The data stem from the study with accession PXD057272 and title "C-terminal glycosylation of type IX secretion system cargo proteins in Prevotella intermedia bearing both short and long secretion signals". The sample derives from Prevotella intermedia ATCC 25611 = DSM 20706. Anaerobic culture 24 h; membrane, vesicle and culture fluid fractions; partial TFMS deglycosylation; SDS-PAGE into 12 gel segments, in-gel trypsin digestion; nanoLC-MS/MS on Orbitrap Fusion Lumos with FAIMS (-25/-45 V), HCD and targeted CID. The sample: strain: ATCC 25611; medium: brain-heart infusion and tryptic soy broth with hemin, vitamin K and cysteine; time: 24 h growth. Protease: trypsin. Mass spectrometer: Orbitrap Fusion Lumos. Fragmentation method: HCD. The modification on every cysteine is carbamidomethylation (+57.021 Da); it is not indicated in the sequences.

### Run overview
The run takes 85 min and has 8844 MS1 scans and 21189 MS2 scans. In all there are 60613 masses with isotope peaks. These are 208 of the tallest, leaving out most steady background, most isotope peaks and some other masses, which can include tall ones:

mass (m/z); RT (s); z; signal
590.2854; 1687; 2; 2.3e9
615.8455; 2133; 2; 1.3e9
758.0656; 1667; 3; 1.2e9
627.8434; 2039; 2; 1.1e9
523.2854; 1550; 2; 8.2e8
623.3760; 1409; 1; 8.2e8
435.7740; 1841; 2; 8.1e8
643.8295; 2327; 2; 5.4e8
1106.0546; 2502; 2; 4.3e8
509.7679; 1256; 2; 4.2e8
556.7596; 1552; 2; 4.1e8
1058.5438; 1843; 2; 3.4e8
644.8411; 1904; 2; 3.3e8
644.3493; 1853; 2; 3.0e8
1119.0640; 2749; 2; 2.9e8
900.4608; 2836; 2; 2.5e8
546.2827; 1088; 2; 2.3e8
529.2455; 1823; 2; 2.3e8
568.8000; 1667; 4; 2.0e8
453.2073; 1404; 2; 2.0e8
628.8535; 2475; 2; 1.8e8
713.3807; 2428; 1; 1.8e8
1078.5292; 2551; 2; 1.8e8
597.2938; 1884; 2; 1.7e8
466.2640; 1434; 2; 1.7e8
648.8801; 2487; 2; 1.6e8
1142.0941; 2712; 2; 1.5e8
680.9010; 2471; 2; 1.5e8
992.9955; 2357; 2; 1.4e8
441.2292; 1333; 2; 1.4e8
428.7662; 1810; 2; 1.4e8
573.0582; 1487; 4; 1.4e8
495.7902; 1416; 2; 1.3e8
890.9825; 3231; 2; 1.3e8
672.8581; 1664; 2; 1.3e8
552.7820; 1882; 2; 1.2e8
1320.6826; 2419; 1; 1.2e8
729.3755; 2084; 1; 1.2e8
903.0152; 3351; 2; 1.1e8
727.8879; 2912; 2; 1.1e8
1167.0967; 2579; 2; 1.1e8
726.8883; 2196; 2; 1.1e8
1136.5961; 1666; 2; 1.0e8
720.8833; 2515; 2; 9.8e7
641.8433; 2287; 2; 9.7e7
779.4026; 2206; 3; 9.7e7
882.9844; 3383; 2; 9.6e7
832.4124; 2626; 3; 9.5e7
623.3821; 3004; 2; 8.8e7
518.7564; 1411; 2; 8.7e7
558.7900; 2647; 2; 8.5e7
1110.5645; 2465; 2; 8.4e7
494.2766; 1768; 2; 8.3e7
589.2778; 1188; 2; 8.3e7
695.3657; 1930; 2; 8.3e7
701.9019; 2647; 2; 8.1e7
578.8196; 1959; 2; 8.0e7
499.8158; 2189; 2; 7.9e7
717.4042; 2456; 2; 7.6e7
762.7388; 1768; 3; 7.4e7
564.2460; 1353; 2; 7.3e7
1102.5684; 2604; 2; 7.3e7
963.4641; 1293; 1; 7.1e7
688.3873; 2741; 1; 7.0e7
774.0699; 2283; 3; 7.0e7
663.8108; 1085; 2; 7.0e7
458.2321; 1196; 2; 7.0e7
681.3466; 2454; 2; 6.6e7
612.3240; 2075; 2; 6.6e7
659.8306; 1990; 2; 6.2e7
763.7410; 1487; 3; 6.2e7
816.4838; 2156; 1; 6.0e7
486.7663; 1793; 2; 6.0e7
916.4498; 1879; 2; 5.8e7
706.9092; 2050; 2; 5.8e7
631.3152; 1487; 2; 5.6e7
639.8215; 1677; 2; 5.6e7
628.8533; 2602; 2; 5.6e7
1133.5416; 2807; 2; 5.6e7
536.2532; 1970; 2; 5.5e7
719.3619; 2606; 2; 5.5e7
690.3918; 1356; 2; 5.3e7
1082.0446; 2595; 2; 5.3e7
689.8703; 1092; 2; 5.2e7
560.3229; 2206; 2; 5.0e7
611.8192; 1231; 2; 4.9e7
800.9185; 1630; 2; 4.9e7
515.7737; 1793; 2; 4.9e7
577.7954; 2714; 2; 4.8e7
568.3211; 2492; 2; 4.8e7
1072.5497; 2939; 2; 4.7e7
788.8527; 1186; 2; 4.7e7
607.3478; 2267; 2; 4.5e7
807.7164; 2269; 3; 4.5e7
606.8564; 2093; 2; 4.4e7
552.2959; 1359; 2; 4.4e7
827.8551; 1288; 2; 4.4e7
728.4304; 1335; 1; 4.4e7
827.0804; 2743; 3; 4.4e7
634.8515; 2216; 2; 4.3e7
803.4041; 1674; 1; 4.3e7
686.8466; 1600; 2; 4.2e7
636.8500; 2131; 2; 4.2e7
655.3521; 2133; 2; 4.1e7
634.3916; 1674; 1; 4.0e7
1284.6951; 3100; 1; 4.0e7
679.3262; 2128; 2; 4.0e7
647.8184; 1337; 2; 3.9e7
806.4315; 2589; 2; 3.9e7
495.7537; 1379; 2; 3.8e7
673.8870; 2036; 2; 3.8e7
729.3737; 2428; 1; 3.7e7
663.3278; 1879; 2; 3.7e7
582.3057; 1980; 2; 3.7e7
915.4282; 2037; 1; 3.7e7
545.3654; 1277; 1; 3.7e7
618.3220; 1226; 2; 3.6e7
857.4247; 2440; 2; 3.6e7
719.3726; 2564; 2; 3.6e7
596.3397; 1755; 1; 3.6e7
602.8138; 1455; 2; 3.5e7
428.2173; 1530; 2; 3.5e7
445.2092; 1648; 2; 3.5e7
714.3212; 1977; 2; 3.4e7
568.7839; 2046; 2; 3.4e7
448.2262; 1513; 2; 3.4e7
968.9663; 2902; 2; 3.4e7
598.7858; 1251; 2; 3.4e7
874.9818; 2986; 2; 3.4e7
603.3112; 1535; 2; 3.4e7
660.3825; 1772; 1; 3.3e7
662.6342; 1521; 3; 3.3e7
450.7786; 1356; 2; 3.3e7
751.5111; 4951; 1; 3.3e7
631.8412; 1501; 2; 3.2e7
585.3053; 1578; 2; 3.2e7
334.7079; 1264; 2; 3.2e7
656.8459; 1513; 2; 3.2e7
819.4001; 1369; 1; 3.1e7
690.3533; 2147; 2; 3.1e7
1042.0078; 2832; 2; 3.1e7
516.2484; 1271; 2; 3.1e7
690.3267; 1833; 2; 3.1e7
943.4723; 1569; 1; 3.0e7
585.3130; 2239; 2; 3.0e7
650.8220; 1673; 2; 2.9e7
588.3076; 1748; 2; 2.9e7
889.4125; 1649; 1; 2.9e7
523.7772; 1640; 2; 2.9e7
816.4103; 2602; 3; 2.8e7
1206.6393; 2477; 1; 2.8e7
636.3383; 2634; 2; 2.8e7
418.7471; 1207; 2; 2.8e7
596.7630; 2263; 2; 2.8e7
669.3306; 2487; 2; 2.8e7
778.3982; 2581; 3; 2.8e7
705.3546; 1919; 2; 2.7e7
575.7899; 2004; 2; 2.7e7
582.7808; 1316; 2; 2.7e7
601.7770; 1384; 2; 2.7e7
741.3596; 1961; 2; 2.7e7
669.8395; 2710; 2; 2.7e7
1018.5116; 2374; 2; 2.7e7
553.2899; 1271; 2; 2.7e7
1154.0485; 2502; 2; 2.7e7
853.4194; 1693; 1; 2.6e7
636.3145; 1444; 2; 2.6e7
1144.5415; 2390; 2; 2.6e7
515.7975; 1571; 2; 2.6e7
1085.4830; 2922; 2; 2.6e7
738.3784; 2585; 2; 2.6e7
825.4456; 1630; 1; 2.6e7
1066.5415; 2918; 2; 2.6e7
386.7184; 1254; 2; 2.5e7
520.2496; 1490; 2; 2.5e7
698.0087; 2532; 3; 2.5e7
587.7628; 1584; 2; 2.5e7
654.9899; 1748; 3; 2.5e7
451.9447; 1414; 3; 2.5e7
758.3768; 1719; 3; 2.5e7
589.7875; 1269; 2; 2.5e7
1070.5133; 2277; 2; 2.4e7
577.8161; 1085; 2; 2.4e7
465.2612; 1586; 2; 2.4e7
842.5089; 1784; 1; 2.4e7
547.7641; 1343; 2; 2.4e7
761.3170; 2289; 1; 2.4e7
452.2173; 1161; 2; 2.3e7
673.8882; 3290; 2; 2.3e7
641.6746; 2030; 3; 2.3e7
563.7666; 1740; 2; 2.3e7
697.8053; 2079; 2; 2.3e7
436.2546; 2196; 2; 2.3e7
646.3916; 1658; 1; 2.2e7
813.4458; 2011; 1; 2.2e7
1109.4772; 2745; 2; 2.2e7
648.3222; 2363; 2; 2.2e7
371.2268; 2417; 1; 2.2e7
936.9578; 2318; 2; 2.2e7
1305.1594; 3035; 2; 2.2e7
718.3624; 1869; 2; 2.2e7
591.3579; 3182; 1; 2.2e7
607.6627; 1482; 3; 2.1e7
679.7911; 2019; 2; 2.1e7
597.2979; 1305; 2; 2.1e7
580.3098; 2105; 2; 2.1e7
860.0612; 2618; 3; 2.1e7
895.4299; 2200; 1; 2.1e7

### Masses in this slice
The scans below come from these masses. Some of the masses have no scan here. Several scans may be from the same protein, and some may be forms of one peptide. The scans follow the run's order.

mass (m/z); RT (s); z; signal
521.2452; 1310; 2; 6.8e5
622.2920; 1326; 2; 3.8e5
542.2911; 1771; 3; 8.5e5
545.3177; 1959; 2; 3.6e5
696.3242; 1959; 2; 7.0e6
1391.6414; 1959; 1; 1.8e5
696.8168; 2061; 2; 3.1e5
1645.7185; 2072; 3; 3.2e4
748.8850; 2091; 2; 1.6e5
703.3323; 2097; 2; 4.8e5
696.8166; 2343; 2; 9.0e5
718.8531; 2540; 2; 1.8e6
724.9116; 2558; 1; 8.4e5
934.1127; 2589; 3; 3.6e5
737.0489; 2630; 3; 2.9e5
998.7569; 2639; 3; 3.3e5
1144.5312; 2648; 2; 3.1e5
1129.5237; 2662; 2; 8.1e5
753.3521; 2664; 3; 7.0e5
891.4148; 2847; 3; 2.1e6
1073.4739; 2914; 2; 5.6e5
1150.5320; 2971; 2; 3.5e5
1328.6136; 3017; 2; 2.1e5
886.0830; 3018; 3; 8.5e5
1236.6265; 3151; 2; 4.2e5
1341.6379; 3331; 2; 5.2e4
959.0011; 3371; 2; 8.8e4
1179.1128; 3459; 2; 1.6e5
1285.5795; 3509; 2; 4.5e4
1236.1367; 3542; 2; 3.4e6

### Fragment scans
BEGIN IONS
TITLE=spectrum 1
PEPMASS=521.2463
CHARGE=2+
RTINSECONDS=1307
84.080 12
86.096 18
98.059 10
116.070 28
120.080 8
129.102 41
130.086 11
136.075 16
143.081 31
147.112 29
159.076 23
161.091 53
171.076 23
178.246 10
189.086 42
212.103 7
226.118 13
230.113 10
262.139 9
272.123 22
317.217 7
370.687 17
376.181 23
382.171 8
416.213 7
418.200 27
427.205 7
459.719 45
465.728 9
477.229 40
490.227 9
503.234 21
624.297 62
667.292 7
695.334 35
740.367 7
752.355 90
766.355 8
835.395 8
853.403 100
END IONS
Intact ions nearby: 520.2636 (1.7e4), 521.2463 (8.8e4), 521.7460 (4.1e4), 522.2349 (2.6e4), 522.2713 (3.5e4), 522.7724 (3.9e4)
Candidate: STTGAFTNDK - 0.99
Assignments: 84.080 = imm(K-NH3) | 120.080 = imm(F) | 129.102 = y1-H2O | 130.086 = y1-NH3 | 147.112 = y1 | 159.076 = int TG | 161.091 = a2 | 171.076 = b2-H2O | 189.086 = b2 | 212.103 = int TGA-H2O | 230.113 = int TGA | 262.139 = y2 | 272.123 = b3-H2O | 376.181 = y3 | 427.205 = y8 2+ | 477.229 = y4 | 624.297 = y5 | 695.334 = y6 | 752.355 = y7 | 835.395 = y8-H2O | 853.403 = y8

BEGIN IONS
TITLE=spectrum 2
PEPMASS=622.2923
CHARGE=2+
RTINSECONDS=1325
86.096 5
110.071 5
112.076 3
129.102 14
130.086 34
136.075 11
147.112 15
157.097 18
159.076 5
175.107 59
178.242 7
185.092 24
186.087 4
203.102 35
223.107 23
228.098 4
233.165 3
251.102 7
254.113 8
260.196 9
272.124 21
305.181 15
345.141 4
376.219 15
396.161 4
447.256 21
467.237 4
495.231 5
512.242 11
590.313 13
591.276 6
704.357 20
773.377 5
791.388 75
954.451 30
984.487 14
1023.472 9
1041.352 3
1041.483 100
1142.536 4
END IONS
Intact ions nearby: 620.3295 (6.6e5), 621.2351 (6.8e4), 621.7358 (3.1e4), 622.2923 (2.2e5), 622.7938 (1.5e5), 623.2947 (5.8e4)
Candidate: TTSYSNE(+14.02)AAGTK - 0.90
Assignments: 129.102 = y1-H2O | 130.086 = y1-NH3 | 136.075 = imm(Y) | 147.112 = y1 | 159.076 = int GT | 175.107 = a2 | 185.092 = b2-H2O | 203.102 = b2 | 223.107 = int SY-CO | 251.102 = int SY | 272.124 = b3-H2O | 305.181 = y3 | 345.141 = int SNE(+14.02) | 376.219 = y4 | 447.256 = y5 | 512.242 = y10-H2O 2+ | 590.313 = y6 | 704.357 = y7 | 773.377 = y8-H2O | 791.388 = y8 | 954.451 = y9 | 1023.472 = y10-H2O | 1041.483 = y10 | 1142.536 = y11

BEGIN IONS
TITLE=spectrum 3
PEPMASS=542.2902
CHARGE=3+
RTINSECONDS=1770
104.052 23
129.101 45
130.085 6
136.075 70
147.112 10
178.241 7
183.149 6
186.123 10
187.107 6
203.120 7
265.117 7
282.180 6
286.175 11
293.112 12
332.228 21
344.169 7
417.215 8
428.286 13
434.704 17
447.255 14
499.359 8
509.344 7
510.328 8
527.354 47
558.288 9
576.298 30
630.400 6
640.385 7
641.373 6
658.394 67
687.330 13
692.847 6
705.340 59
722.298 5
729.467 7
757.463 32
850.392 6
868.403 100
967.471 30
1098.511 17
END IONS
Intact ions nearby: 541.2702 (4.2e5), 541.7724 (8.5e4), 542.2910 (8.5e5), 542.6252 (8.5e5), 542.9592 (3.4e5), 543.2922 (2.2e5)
Candidate: KLSVVMVYEEDGKK - 0.99
Assignments: 104.052 = imm(M) | 129.101 = y1-H2O | 130.085 = y1-NH3 | 136.075 = imm(Y) | 147.112 = y1 | 186.123 = int GK | 187.107 = int SV | 265.117 = int YE-CO | 286.175 = int SVV | 293.112 = int YE | 332.228 = y3 | 344.169 = y6-H2O 2+ | 417.215 = int SVVM | 428.286 = b4 | 434.704 = y7 2+ | 447.255 = y4 | 499.359 = a5 | 509.344 = b5-H2O | 510.328 = b5-NH3 | 527.354 = b5 | 558.288 = y5-H2O | 576.298 = y5 | 630.400 = a6 | 640.385 = b6-H2O | 641.373 = b6-NH3 | 658.394 = b6 | 687.330 = y6-H2O | 705.340 = y6 | 729.467 = a7 | 757.463 = b7 | 850.392 = y7-H2O | 868.403 = y7 | 967.471 = y8 | 1098.511 = y9

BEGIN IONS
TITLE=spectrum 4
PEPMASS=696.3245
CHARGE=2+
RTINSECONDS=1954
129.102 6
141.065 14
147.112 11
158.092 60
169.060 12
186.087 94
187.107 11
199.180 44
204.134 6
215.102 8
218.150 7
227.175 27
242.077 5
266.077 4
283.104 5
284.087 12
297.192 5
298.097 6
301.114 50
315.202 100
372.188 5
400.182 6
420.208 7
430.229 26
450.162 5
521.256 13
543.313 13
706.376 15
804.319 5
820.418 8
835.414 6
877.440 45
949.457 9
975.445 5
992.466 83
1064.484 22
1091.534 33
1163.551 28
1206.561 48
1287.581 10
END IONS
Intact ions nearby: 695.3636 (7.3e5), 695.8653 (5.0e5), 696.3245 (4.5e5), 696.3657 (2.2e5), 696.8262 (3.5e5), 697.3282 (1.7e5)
Candidate: NADVDGNYLDPAK - 0.99
Assignments: 129.102 = y1-H2O | 147.112 = y1 | 158.092 = a2 | 169.060 = b2-NH3 | 186.087 = b2 | 187.107 = int DV-CO | 215.102 = int DV | 218.150 = y2 | 283.104 = b3-H2O | 284.087 = b3-NH3 | 297.192 = y3-H2O | 301.114 = b3 | 315.202 = y3 | 372.188 = a4 | 400.182 = b4 | 430.229 = y4 | 450.162 = int DGNY | 543.313 = y5 | 706.376 = y6 | 820.418 = y7 | 877.440 = y8 | 975.445 = y9-NH3 | 992.466 = y9 | 1091.534 = y10 | 1206.561 = y11
Probably co-isolated: LIVDNSNITSEGK, charge 2, m/z 695.36; its peaks: 204.134 = y2 | 227.175 = b2 | 420.208 = y4 | 521.256 = y5 | 835.414 = y8 | 949.457 = y9 | 1064.484 = y10 | 1163.551 = y11

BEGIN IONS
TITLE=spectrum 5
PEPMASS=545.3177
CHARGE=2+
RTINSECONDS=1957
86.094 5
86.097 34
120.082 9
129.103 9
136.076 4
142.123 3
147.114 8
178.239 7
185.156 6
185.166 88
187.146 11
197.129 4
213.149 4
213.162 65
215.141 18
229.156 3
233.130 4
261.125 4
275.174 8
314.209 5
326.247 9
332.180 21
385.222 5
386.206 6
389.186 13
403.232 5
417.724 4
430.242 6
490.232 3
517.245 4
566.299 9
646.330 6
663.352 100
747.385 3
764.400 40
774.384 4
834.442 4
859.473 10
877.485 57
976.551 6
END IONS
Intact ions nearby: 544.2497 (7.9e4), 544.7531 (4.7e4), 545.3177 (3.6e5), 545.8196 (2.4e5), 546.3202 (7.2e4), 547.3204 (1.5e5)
Candidate: LVLTPYQQK - 0.99
Assignments: 86.097 = imm(L/I) | 129.103 = y1-H2O | 136.076 = imm(Y) | 147.114 = y1 | 185.166 = a2 | 187.146 = int LT-CO | 197.129 = int LT-H2O | 213.162 = b2 | 215.141 = int LT | 233.130 = int PY-CO | 261.125 = int PY | 275.174 = y2 | 314.209 = int VLT | 326.247 = b3 | 332.180 = y5 2+ | 385.222 = y3-H2O | 386.206 = y3-NH3 | 389.186 = int PYQ | 403.232 = y3 | 430.242 = y7-H2O 2+ | 490.232 = int TPYQ | 517.245 = int PYQQ | 566.299 = y4 | 646.330 = y5-NH3 | 663.352 = y5 | 764.400 = y6 | 859.473 = y7-H2O | 877.485 = y7 | 976.551 = y8

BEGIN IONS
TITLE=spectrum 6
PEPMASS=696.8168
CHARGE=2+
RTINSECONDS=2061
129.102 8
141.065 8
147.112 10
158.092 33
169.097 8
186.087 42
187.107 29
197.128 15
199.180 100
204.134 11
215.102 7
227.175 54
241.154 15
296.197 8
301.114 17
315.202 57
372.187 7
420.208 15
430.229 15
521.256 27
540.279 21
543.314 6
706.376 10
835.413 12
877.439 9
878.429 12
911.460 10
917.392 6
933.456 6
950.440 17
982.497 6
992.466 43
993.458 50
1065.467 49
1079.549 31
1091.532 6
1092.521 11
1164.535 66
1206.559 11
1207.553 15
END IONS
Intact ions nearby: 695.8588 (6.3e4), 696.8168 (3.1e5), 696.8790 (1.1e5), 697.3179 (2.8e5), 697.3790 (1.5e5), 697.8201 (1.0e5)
Relative to scan 4, this peptide measures about 0.98 Da heavier. The peaks in common include scan 4's b2, b3, y1, y3, y4, y5 and y6. Moved by the same mass: that scan's y8 to 878.429, y9 to 993.458, y10 to 1092.521, y11 to 1207.553.
Candidate: NADVDGN(+0.98)YLDPAK - 0.90
Assignments: 129.102 = y1-H2O | 147.112 = y1 | 158.092 = a2 | 186.087 = b2 | 301.114 = b3 | 315.202 = y3 | 430.229 = y4 | 543.314 = y5 | 706.376 = y6 | 878.429 = y8 | 993.458 = y9 | 1092.521 = y10 | 1207.553 = y11

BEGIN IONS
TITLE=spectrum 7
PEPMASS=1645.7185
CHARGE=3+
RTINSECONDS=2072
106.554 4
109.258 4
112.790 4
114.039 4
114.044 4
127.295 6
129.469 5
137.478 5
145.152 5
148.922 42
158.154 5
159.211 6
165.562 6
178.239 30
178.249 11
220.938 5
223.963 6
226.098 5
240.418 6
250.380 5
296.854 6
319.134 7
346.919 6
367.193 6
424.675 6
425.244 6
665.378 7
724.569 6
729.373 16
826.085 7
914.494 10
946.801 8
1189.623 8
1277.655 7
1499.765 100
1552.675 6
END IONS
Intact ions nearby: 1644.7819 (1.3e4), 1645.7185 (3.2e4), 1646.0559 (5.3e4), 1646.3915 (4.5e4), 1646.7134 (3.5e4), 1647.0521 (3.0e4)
Candidate: unknown

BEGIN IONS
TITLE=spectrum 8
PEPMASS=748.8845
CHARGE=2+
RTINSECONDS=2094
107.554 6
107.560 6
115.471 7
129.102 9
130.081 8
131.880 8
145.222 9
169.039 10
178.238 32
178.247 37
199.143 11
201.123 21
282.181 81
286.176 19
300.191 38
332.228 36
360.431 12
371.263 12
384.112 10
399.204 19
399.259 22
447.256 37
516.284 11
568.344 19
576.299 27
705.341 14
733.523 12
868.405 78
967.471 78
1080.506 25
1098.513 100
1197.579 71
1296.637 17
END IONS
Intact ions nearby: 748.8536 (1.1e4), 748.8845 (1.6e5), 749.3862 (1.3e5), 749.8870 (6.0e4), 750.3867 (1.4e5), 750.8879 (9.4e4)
Relative to scan 3, the neutral mass is about 128.09 Da lighter. Shared peaks include scan 3's y3, y4, y5, y6, y7, y8 and y9. Shifted by that mass: that scan's b4 to 300.191 (b3 here), b5 to 399.259 (b4 here).
Candidate: LSVVMVYEEDGKK - 0.99
Assignments: 129.102 = y1-H2O | 199.143 = int VV | 201.123 = b2 | 282.181 = b3-H2O | 286.176 = int SVV | 300.191 = b3 | 332.228 = y3 | 371.263 = a4 | 399.259 = b4 | 447.256 = y4 | 576.299 = y5 | 705.341 = y6 | 868.405 = y7 | 967.471 = y8 | 1080.506 = y9-H2O | 1098.513 = y9 | 1197.579 = y10

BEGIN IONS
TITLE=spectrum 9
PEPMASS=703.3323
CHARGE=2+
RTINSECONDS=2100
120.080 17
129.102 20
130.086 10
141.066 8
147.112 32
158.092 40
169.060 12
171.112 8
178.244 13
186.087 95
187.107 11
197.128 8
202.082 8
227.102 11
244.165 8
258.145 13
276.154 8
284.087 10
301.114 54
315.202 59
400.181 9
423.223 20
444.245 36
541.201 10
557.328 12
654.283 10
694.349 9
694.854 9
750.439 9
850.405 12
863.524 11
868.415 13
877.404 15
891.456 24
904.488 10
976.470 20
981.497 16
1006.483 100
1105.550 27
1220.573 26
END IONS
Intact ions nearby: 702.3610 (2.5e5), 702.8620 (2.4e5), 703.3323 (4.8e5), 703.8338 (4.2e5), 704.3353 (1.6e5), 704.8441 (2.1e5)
Candidate: unidentified

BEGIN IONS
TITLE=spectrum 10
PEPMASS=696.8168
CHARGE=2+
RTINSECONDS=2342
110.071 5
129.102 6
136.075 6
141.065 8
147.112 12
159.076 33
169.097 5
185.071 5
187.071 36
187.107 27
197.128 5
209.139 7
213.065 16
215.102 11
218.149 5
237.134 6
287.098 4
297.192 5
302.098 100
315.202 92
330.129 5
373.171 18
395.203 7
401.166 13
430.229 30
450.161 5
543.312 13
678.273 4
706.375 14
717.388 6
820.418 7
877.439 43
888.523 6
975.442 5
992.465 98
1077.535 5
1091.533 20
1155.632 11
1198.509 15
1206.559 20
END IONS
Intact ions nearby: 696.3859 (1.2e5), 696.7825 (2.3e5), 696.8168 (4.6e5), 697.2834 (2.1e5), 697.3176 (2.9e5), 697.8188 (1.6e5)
Same precursor as scan 6, but 5 min later. A modification may sit on another residue here, which would move the fragments between the two sites. Recurring here: scan 6's y1, y3, y4, y5 and y6.
Candidate: N(+0.98)ADVDGNYLDPAK - 0.95
Assignments: 129.102 = y1-H2O | 136.075 = imm(Y) | 147.112 = y1 | 159.076 = a2 | 169.097 = int PA | 187.071 = b2 | 187.107 = int DV-CO | 215.102 = int DV | 218.149 = y2 | 287.098 = int DGN | 297.192 = y3-H2O | 302.098 = b3 | 315.202 = y3 | 330.129 = int DVD | 373.171 = a4 | 401.166 = b4 | 430.229 = y4 | 450.161 = int DGNY | 543.312 = y5 | 706.375 = y6 | 820.418 = y7 | 877.439 = y8 | 975.442 = y9-NH3 | 992.465 = y9 | 1091.533 = y10 | 1206.559 = y11

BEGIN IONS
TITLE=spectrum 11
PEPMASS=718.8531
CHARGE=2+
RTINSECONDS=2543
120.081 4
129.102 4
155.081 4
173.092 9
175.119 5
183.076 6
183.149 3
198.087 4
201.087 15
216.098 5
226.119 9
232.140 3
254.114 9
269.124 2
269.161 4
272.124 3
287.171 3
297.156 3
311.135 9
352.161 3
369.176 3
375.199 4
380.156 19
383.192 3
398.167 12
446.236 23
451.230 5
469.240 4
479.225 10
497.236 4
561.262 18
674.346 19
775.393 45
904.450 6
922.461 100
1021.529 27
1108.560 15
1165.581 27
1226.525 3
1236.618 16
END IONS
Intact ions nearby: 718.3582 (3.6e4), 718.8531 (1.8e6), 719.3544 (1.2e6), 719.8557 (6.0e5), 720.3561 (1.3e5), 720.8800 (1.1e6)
Candidate: EAQSDLTLFEQR - 0.90
Assignments: 120.081 = imm(F) | 173.092 = a2 | 175.119 = y1 | 183.076 = b2-H2O | 201.087 = b2 | 311.135 = b3-H2O | 398.167 = b4-H2O | 1021.529 = y8 | 1108.560 = y9 | 1236.618 = y10

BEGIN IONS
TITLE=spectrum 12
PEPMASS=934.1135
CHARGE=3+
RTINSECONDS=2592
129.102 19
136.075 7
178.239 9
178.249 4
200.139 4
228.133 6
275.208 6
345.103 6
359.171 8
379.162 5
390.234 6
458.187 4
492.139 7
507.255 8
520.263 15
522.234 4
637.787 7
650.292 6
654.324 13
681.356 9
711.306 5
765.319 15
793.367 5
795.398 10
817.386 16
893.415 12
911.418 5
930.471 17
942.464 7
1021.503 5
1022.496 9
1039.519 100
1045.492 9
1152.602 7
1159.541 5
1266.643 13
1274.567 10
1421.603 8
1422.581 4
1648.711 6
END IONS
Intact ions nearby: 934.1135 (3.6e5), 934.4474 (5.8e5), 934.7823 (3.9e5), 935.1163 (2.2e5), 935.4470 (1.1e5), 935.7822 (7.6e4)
Candidate: KSQYFYIDNDM(+15.99)INIPFNYQDKK - 0.99
Assignments: 129.102 = y1-H2O | 136.075 = imm(Y) | 200.139 = int IN-CO | 228.133 = int IN | 275.208 = y2 | 345.103 = int DND | 359.171 = int PFN | 379.162 = int SQY | 390.234 = y3 | 458.187 = int IDND | 492.139 = int DNDM(+15.99) | 507.255 = b4 | 520.263 = y8 2+ | 522.234 = int PFNY | 637.787 = b10 2+ | 650.292 = int PFNYQ | 654.324 = b5 | 681.356 = y5 | 711.306 = b11 2+ | 765.319 = int PFNYQD | 795.398 = y6 | 817.386 = b6 | 930.471 = b7 | 942.464 = y7 | 1021.503 = y8-H2O | 1022.496 = y8-NH3 | 1039.519 = y8 | 1045.492 = b8 | 1152.602 = y9 | 1159.541 = b9 | 1266.643 = y10 | 1274.567 = b10 | 1421.603 = b11

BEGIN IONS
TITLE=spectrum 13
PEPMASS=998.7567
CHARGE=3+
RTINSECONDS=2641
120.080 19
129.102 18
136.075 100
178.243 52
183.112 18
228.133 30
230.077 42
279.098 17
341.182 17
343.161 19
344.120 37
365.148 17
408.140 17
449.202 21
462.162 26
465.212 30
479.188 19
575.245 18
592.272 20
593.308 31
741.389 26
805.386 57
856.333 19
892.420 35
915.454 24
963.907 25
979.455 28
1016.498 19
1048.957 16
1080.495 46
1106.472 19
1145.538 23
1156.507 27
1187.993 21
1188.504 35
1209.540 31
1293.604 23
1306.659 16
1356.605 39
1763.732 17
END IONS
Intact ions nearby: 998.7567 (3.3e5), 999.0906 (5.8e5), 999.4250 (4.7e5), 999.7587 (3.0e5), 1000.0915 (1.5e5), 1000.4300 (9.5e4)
Candidate: INDGGYYDGLYDEYFETSSPDKGM(+15.99)NK - 0.99
Assignments: 120.080 = imm(F) | 129.102 = y1-H2O | 136.075 = imm(Y) | 228.133 = b2 | 230.077 = int ND | 279.098 = int YD | 341.182 = int PDK | 343.161 = b3 | 344.120 = int NDGG | 408.140 = int YDE | 449.202 = int YDGL | 465.212 = y4 | 593.308 = y5 | 741.389 = y7-CH4SO | 805.386 = y7 | 892.420 = y8 | 915.454 = y9-CH4SO | 963.907 = y16 2+ | 979.455 = y9 | 1016.498 = y10-CH4SO | 1048.957 = y18 2+ | 1080.495 = y10 | 1106.472 = y19 2+ | 1145.538 = y11-CH4SO | 1187.993 = y20 2+ | 1188.504 = y20 2+ 13C | 1209.540 = y11 | 1356.605 = y12 | 1763.732 = y15

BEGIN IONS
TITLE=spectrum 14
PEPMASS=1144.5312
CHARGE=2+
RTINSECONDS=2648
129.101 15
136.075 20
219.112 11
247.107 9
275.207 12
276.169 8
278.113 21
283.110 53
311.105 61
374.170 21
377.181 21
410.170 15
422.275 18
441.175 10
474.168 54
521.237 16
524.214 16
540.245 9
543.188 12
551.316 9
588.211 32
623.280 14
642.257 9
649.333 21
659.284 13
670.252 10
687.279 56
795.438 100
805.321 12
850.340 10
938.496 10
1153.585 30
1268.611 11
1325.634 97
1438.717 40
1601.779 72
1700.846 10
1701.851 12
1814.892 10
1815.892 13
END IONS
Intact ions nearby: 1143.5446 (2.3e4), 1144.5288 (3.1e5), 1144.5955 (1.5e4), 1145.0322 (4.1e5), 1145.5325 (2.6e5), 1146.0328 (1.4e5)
Candidate: M(+15.99)YYNVYIGDNTE(+14.02)PFEFKK - 0.90
Assignments: 129.101 = y1-H2O | 136.075 = imm(Y) | 247.107 = b2-CH4SO | 275.207 = y2 | 276.169 = int FK | 278.113 = int YN | 283.110 = a2 | 311.105 = b2 | 374.170 = int PFE | 377.181 = int YNV | 410.170 = b3-CH4SO | 422.275 = y3 | 441.175 = int YYN | 474.168 = b3 | 521.237 = int PFEF | 524.214 = b4-CH4SO | 540.245 = int YYNV | 551.316 = y4 | 588.211 = b4 | 623.280 = b5-CH4SO | 649.333 = int PFEFK | 659.284 = a5 | 670.252 = b5-NH3 | 687.279 = b5 | 795.438 = y6 | 850.340 = b6 | 938.496 = y7 | 1153.585 = y9 | 1268.611 = y10 | 1325.634 = y11 | 1438.717 = y12 | 1601.779 = y13 | 1700.846 = y14 | 1701.851 = y14 13C | 1814.892 = y15 | 1815.892 = y15 13C

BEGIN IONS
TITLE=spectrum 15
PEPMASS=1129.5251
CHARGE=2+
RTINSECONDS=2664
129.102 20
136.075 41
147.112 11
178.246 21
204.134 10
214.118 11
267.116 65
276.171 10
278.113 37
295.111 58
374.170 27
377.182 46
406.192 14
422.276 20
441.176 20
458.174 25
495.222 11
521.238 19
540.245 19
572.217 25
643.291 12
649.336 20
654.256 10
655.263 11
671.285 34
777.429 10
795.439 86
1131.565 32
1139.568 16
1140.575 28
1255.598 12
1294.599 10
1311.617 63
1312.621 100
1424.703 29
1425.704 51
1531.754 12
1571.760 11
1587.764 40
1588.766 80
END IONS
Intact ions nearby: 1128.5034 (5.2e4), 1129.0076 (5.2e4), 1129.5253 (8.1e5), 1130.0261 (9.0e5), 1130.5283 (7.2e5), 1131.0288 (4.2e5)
Candidate: MYYNVYIGDNTEPFEFKK - 0.99
Assignments: 129.102 = y1-H2O | 136.075 = imm(Y) | 147.112 = y1 | 214.118 = int NV | 267.116 = a2 | 276.171 = int FK | 278.113 = int YN | 295.111 = b2 | 374.170 = int EPF | 377.182 = int YNV | 422.276 = y3 | 441.176 = int YYN | 458.174 = b3 | 521.238 = int PFEF | 540.245 = int YYNV | 572.217 = b4 | 643.291 = a5 | 649.336 = int PFEFK | 654.256 = b5-NH3 | 671.285 = b5 | 777.429 = y6-H2O | 795.439 = y6 | 1139.568 = y9 | 1294.599 = y11-NH3 | 1311.617 = y11 | 1312.621 = y11 13C | 1424.703 = y12 | 1587.764 = y13

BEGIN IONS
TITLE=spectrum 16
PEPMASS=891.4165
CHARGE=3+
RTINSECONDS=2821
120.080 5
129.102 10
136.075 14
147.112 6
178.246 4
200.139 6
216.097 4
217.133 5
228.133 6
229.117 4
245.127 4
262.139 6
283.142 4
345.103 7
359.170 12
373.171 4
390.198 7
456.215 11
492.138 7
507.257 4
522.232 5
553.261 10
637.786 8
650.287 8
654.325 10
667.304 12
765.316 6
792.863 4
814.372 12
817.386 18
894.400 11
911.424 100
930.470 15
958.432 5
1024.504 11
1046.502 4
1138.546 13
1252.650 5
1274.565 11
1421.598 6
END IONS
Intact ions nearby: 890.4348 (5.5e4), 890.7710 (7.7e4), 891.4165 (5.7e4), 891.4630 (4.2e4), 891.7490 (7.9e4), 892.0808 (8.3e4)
Against scan 12, the neutral mass is about 128.09 Da lighter. Recurring here: that scan's b4, b5, b6, b7, b10, b10 2+ and b11. Moved by the same mass: that scan's y2 to 147.112 (y1 here), y3 to 262.139 (y2 here), y5 to 553.261 (y4 here), y6 to 667.304 (y5 here), y7 to 814.372 (y6 here).
Candidate: KSQYFYIDNDM(+15.99)INIPFNYQDK - 0.99
Assignments: 120.080 = imm(F) | 129.102 = y1-H2O | 136.075 = imm(Y) | 147.112 = y1 | 200.139 = int IN-CO | 216.097 = int SQ | 228.133 = int IN | 229.117 = int ID | 245.127 = b4-H2O 2+ | 262.139 = y2 | 345.103 = int DND | 359.170 = int PFN | 373.171 = y3-NH3 | 390.198 = y3 | 456.215 = y7 2+ | 492.138 = int DNDM(+15.99) | 507.257 = b4 | 522.232 = int PFNY | 553.261 = y4 | 637.786 = b10 2+ | 650.287 = int PFNYQ | 654.325 = b5 | 667.304 = y5 | 765.316 = int PFNYQD | 814.372 = y6 | 817.386 = b6 | 894.400 = y7-NH3 | 911.424 = y7 | 930.470 = b7 | 1024.504 = y8 | 1138.546 = y9 | 1274.565 = b10 | 1421.598 = b11

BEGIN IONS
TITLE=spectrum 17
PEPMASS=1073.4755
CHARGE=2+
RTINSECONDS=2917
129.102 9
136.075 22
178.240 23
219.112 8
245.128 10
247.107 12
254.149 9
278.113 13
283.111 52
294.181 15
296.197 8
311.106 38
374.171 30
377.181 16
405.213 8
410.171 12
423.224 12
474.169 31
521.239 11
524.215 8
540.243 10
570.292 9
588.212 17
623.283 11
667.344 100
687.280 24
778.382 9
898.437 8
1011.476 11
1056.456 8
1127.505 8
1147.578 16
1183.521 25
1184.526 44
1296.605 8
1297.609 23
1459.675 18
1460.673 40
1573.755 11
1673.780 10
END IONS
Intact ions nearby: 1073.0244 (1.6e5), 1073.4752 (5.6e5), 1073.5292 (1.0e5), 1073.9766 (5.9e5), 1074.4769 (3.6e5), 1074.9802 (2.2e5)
Against scan 14, this peptide measures about 142.11 Da lighter. The peaks in common include that scan's b2, b3, b4 and b5. Moved by the same mass: scan 14's y9 to 1011.476 (y8 here), y11 to 1183.521 (y10 here), y12 to 1296.605 (y11 here), y13 to 1459.675 (y12 here).
Candidate: M(+15.99)YYNVYIGDNTEPFEFK - 0.99
Assignments: 129.102 = y1-H2O | 136.075 = imm(Y) | 245.128 = int PF | 247.107 = b2-CH4SO | 278.113 = int YN | 283.111 = a2 | 294.181 = y2 | 311.106 = b2 | 374.171 = int EPF | 377.181 = int YNV | 405.213 = y3-H2O | 410.171 = b3-CH4SO | 423.224 = y3 | 474.169 = b3 | 521.239 = int PFEF | 524.215 = b4-CH4SO | 540.243 = int YYNV | 570.292 = y4 | 588.212 = b4 | 623.283 = b5-CH4SO | 667.344 = y5 | 687.280 = b5 | 778.382 = y6-H2O | 1011.476 = y8 | 1183.521 = y10 | 1296.605 = y11 | 1459.675 = y12

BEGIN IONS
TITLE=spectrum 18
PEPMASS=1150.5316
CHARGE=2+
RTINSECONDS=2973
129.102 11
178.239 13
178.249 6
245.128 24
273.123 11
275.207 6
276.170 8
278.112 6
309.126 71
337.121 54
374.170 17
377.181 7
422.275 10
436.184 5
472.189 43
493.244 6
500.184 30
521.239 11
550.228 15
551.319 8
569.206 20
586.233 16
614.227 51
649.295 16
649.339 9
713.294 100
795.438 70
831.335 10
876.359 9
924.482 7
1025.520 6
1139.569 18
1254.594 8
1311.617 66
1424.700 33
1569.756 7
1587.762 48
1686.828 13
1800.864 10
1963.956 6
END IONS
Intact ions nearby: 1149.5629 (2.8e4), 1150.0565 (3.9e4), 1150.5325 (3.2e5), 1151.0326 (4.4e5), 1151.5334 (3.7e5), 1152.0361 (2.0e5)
Compared with scan 14, the neutral mass is about 12.00 Da heavier. Shared peaks include that scan's y2, y3, y4 and y6.
Candidate: (+26.02)-M(+15.99)YYNVYIGDNTEPFEFKK - 0.90
Assignments: 129.102 = y1-H2O | 245.128 = int PF | 273.123 = b2-CH4SO | 275.207 = y2 | 276.170 = int FK | 278.112 = int YN | 309.126 = a2 | 337.121 = b2 | 374.170 = int EPF | 377.181 = int YNV | 422.275 = y3 | 436.184 = b3-CH4SO | 472.189 = a3 | 500.184 = b3 | 521.239 = int PFEF | 550.228 = b4-CH4SO | 551.319 = y4 | 586.233 = a4 | 614.227 = b4 | 649.295 = b5-CH4SO | 713.294 = b5 | 795.438 = y6 | 876.359 = b6 | 924.482 = y7 | 1025.520 = y8 | 1139.569 = y9 | 1254.594 = y10 | 1311.617 = y11 | 1424.700 = y12 | 1569.756 = y13-H2O | 1587.762 = y13 | 1686.828 = y14 | 1800.864 = y15

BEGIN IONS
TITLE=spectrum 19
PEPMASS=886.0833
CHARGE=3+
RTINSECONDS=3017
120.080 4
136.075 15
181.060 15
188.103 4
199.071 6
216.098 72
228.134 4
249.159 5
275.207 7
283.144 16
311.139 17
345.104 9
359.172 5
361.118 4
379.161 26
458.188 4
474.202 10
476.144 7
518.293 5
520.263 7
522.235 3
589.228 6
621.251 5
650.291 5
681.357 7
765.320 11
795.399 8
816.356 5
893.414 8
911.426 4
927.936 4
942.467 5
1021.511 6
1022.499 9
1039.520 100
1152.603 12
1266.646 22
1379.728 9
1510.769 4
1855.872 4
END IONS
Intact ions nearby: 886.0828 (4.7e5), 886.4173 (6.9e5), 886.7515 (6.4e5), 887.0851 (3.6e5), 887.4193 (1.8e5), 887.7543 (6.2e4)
Against scan 12, the neutral mass is about 144.09 Da lighter. The peaks in common include that scan's y2, y5, y6, y7, y8, y8 2+, y9 and y10.
Candidate: SQYFYIDNDMINIPFNYQDKK - 0.99
Assignments: 120.080 = imm(F) | 136.075 = imm(Y) | 188.103 = a2 | 199.071 = b2-NH3 | 216.098 = b2 | 228.134 = int IN | 275.207 = y2 | 283.144 = int YF-CO | 311.139 = int YF | 345.104 = int DND | 359.172 = int MIN | 361.118 = int NDM | 379.161 = b3 | 458.188 = int IDND | 474.202 = int YFY | 476.144 = int DNDM | 518.293 = y4 | 520.263 = y8 2+ | 522.235 = int PFNY | 650.291 = int PFNYQ | 681.357 = y5 | 765.320 = int PFNYQD | 795.399 = y6 | 927.936 = y15 2+ | 942.467 = y7 | 1021.511 = y8-H2O | 1022.499 = y8-NH3 | 1039.520 = y8 | 1152.603 = y9 | 1266.646 = y10 | 1379.728 = y11 | 1510.769 = y12

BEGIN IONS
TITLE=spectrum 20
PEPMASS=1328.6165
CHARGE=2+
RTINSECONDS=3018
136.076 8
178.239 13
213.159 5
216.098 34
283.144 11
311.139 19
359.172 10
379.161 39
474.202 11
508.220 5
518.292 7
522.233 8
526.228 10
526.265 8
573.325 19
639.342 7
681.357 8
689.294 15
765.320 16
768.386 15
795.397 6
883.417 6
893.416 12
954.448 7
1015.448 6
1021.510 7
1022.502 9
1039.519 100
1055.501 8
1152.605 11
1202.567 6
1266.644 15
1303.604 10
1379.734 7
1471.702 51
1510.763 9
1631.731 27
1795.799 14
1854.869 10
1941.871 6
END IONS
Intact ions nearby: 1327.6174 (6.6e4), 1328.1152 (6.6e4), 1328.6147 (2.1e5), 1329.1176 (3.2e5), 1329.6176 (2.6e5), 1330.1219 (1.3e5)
Same neutral mass as scan 19, in a different charge state and at about the same time. The peaks in common include that scan's y4, y5, y6, y8, y9, y10, y11 and y12.
Candidate: SQYFYIDNDMINIPFNYQDKK - 0.99
Assignments: 136.076 = imm(Y) | 216.098 = b2 | 283.144 = int YF-CO | 311.139 = int YF | 359.172 = int MIN | 379.161 = b3 | 474.202 = int YFY | 508.220 = b4-H2O | 518.292 = y4 | 522.233 = int PFNY | 526.228 = b4 | 681.357 = y5 | 689.294 = b5 | 765.320 = int PFNYQD | 795.397 = y6 | 1021.510 = y8-H2O | 1022.502 = y8-NH3 | 1039.519 = y8 | 1152.605 = y9 | 1266.644 = y10 | 1379.734 = y11 | 1510.763 = y12 | 1854.869 = y15

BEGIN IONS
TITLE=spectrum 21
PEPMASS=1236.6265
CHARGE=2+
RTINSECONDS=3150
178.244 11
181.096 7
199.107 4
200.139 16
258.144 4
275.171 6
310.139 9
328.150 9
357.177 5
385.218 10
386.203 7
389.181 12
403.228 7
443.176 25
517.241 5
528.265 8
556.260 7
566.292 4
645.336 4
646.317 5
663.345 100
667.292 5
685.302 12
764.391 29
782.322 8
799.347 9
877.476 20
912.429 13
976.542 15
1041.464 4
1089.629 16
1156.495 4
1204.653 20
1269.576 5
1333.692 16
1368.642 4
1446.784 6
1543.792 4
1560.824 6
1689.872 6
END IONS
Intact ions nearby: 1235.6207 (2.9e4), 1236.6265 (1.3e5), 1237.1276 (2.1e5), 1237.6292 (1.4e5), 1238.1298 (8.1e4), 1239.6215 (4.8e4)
Against scan 5, this peptide measures about 1382.62 Da heavier. Recurring here: scan 5's y2, y3, y4, y5, y6, y7 and y8.
Candidate: NIPTEDLENLEN(+0.98)LVLTPYQQK - 0.99
Assignments: 181.096 = int PT-H2O | 199.107 = int PT | 200.139 = a2 | 258.144 = y2-NH3 | 275.171 = y2 | 310.139 = int PTE-H2O | 328.150 = int PTE | 357.177 = int LEN | 385.218 = y3-H2O | 386.203 = y3-NH3 | 389.181 = int PYQ | 403.228 = y3 | 443.176 = int PTED | 517.241 = int PYQQ | 556.260 = int PTEDL | 566.292 = y4 | 646.317 = y5-NH3 | 663.345 = y5 | 685.302 = int PTEDLE | 764.391 = y6 | 877.476 = y7 | 912.429 = b8 | 976.542 = y8 | 1089.629 = y9 | 1204.653 = y10 | 1333.692 = y11 | 1446.784 = y12 | 1543.792 = y13-NH3 | 1560.824 = y13 | 1689.872 = y14

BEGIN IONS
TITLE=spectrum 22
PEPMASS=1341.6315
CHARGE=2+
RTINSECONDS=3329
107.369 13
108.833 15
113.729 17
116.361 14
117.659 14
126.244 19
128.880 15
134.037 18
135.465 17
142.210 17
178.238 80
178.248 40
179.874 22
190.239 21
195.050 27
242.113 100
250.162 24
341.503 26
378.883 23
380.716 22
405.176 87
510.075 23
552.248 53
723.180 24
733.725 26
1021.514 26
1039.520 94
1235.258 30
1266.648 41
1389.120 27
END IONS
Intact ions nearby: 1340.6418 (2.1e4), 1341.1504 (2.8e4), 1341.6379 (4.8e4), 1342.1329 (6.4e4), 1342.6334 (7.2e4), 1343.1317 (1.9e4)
Candidate: (+26.02)-SQYFYIDNDMINIPFNYQDKK - 0.35 / something else - 0.65
Assignments: 242.113 = b2 | 405.176 = b3 | 552.248 = b4 | 1021.514 = y8-H2O | 1039.520 = y8 | 1266.648 = y10

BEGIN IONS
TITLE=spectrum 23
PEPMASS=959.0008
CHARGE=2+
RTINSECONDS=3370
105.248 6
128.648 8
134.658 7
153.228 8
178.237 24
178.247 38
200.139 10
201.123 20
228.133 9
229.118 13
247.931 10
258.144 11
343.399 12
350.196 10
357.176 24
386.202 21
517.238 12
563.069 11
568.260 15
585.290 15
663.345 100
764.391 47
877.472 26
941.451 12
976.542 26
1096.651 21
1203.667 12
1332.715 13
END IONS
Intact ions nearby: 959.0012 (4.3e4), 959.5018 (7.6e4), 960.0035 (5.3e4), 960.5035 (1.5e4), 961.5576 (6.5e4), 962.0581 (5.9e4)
Against scan 5, this peptide measures about 827.37 Da heavier. The peaks in common include scan 5's y5, y6, y7 and y8.
Candidate: DLENLENLVLTPYQQK - 0.90
Assignments: 200.139 = int NL-CO | 201.123 = a2 | 228.133 = int NL | 229.118 = b2 | 258.144 = y2-NH3 | 357.176 = int LEN | 386.202 = y3-NH3 | 517.238 = int PYQQ | 568.260 = b5-NH3 | 585.290 = b5 | 663.345 = y5 | 764.391 = y6 | 877.472 = y7 | 941.451 = b8 | 976.542 = y8 | 1203.667 = y10 | 1332.715 = y11

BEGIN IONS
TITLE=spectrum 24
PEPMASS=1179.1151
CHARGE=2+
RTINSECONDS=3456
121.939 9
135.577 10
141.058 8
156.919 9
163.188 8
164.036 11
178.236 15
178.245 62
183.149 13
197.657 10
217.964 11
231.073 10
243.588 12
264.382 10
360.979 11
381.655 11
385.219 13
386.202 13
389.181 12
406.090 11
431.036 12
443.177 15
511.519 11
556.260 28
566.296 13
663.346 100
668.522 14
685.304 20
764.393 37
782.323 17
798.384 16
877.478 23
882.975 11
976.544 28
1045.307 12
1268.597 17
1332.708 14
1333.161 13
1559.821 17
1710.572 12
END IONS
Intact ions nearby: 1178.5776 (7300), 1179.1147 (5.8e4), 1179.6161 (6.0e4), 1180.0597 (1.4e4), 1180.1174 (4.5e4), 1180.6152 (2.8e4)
Against scan 23, the neutral mass is about 440.23 Da heavier. Shared peaks include scan 23's y5, y6, y7, y8 and y11.
Candidate: IPTEDLENLENLVLTPYQQK - 0.90
Assignments: 183.149 = a2 | 385.219 = y3-H2O | 386.202 = y3-NH3 | 389.181 = int PYQ | 443.177 = int PTED | 556.260 = b5 | 566.296 = y4 | 663.346 = y5 | 685.304 = int PTEDLE | 764.393 = y6 | 798.384 = b7 | 877.478 = y7 | 976.544 = y8 | 1268.597 = b11 | 1332.708 = y11 | 1559.821 = y13

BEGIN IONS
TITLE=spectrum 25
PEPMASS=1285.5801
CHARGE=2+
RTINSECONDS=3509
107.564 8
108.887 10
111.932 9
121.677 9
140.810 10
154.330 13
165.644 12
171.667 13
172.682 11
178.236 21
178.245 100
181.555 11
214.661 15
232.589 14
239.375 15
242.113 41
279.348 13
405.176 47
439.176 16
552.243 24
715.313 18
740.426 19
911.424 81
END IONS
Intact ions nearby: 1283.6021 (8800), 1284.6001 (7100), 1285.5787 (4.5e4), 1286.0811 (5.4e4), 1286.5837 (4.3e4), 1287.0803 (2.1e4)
Candidate: (+26.02)-SQYFYIDNDM(+15.99)INIPFNYQDK - 0.40 / something else - 0.60
Assignments: 242.113 = b2 | 405.176 = b3 | 552.243 = b4 | 715.313 = b5 | 911.424 = y7

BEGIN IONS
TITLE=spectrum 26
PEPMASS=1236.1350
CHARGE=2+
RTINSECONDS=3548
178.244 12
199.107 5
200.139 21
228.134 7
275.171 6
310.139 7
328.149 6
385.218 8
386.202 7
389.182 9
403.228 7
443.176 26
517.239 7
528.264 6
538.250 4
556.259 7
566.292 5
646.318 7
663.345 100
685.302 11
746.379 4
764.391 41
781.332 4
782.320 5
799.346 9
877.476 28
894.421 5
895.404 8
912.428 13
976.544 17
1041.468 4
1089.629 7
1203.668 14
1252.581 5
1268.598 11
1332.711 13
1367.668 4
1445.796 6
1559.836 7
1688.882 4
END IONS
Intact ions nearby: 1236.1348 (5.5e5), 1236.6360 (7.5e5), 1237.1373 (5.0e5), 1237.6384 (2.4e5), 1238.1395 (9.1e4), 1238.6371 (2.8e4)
Against scan 21, this peptide measures about 0.98 Da lighter. The peaks in common include scan 21's y2, y3, y4, y5, y6, y7, y8 and y9. Moved by the same mass: scan 21's y10 to 1203.668, y11 to 1332.711, y12 to 1445.796, y13 to 1559.836, y14 to 1688.882.
Candidate: NIPTEDLENLENLVLTPYQQK - 0.99
Assignments: 199.107 = int PT | 200.139 = a2 | 228.134 = b2 | 275.171 = y2 | 310.139 = int PTE-H2O | 328.149 = int PTE | 385.218 = y3-H2O | 386.202 = y3-NH3 | 389.182 = int PYQ | 403.228 = y3 | 443.176 = int PTED | 517.239 = int PYQQ | 538.250 = b5-NH3 | 556.259 = int PTEDL | 566.292 = y4 | 646.318 = y5-NH3 | 663.345 = y5 | 685.302 = int PTEDLE | 746.379 = y6-H2O | 764.391 = y6 | 877.476 = y7 | 894.421 = b8-H2O | 895.404 = b8-NH3 | 912.428 = b8 | 976.544 = y8 | 1089.629 = y9 | 1203.668 = y10 | 1268.598 = b11 | 1332.711 = y11 | 1445.796 = y12 | 1559.836 = y13 | 1688.882 = y14

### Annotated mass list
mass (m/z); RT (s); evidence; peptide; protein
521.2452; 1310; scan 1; STTGAFTNDK; Uncharacterized protein (A0A2A6EH55)
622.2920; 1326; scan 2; TTSYSNE(+14.02)AAGTK; Hemin receptor (A0A2D3NA89)
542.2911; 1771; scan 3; KLSVVMVYEEDGKK; Uncharacterized protein (A0A2A6EH55)
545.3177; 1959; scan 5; LVLTPYQQK; Uncharacterized protein (A0A2A6EH55)
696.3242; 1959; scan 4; NADVDGNYLDPAK; Uncharacterized protein (A0A2A6EH55)
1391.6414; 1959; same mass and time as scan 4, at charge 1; NADVDGNYLDPAK; Uncharacterized protein (A0A2A6EH55)
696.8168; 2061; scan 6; NADVDGN(+0.98)YLDPAK; Uncharacterized protein (A0A2A6EH55)
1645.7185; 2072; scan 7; unknown; -
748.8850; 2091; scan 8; LSVVMVYEEDGKK; Uncharacterized protein (A0A2A6EH55)
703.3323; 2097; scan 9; unknown; -
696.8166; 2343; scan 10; N(+0.98)ADVDGNYLDPAK; Uncharacterized protein (A0A2A6EH55)
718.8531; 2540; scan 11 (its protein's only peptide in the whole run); EAQSDLTLFEQR; DNA methylase (A0AAD1F8N2) (rests on one peptide)
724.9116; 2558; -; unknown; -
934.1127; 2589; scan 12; KSQYFYIDNDM(+15.99)INIPFNYQDKK; Uncharacterized protein (A0A2A6EH55)
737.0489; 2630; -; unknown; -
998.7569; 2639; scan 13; INDGGYYDGLYDEYFETSSPDKGM(+15.99)NK; Hemin receptor (A0A2D3NA89)
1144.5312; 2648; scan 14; M(+15.99)YYNVYIGDNTE(+14.02)PFEFKK; Uncharacterized protein (A0A2A6EH55)
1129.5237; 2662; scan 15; MYYNVYIGDNTEPFEFKK; Uncharacterized protein (A0A2A6EH55)
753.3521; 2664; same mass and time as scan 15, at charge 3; MYYNVYIGDNTEPFEFKK; Uncharacterized protein (A0A2A6EH55)
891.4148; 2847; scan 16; KSQYFYIDNDM(+15.99)INIPFNYQDK; Uncharacterized protein (A0A2A6EH55)
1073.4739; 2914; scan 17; M(+15.99)YYNVYIGDNTEPFEFK; Uncharacterized protein (A0A2A6EH55)
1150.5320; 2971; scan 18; (+26.02)-M(+15.99)YYNVYIGDNTEPFEFKK; Uncharacterized protein (A0A2A6EH55)
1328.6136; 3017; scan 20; SQYFYIDNDMINIPFNYQDKK; Uncharacterized protein (A0A2A6EH55)
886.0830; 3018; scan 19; SQYFYIDNDMINIPFNYQDKK; Uncharacterized protein (A0A2A6EH55)
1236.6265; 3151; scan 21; NIPTEDLENLEN(+0.98)LVLTPYQQK; Uncharacterized protein (A0A2A6EH55)
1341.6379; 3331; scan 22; (+26.02)-SQYFYIDNDMINIPFNYQDKK (only a guess); Uncharacterized protein (A0A2A6EH55), if the peptide is right
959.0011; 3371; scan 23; DLENLENLVLTPYQQK; Uncharacterized protein (A0A2A6EH55)
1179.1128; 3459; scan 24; IPTEDLENLENLVLTPYQQK; Uncharacterized protein (A0A2A6EH55)
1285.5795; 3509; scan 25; (+26.02)-SQYFYIDNDM(+15.99)INIPFNYQDK (only a guess); Uncharacterized protein (A0A2A6EH55), if the peptide is right
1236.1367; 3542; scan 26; NIPTEDLENLENLVLTPYQQK; Uncharacterized protein (A0A2A6EH55)

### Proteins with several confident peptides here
- Scans 1, 3, 4, 5, 6, 8, 10, 12, 14, 15, 16, 17, 18, 19, 20, 21, 23, 24 and 26: 13 peptides of Uncharacterized protein (CLI71_03805, A0A2A6EH55). These scans cover residues 299-308, 321-341, 374-425 and 447-460 of its 519 residues. Scans 22 and 25 may belong here too.
- Scans 2 and 13: 2 peptides of Hemin receptor (CTM50_00165, A0A2D3NA89). These scans cover residues 376-401 and 514-525 of its 541 residues.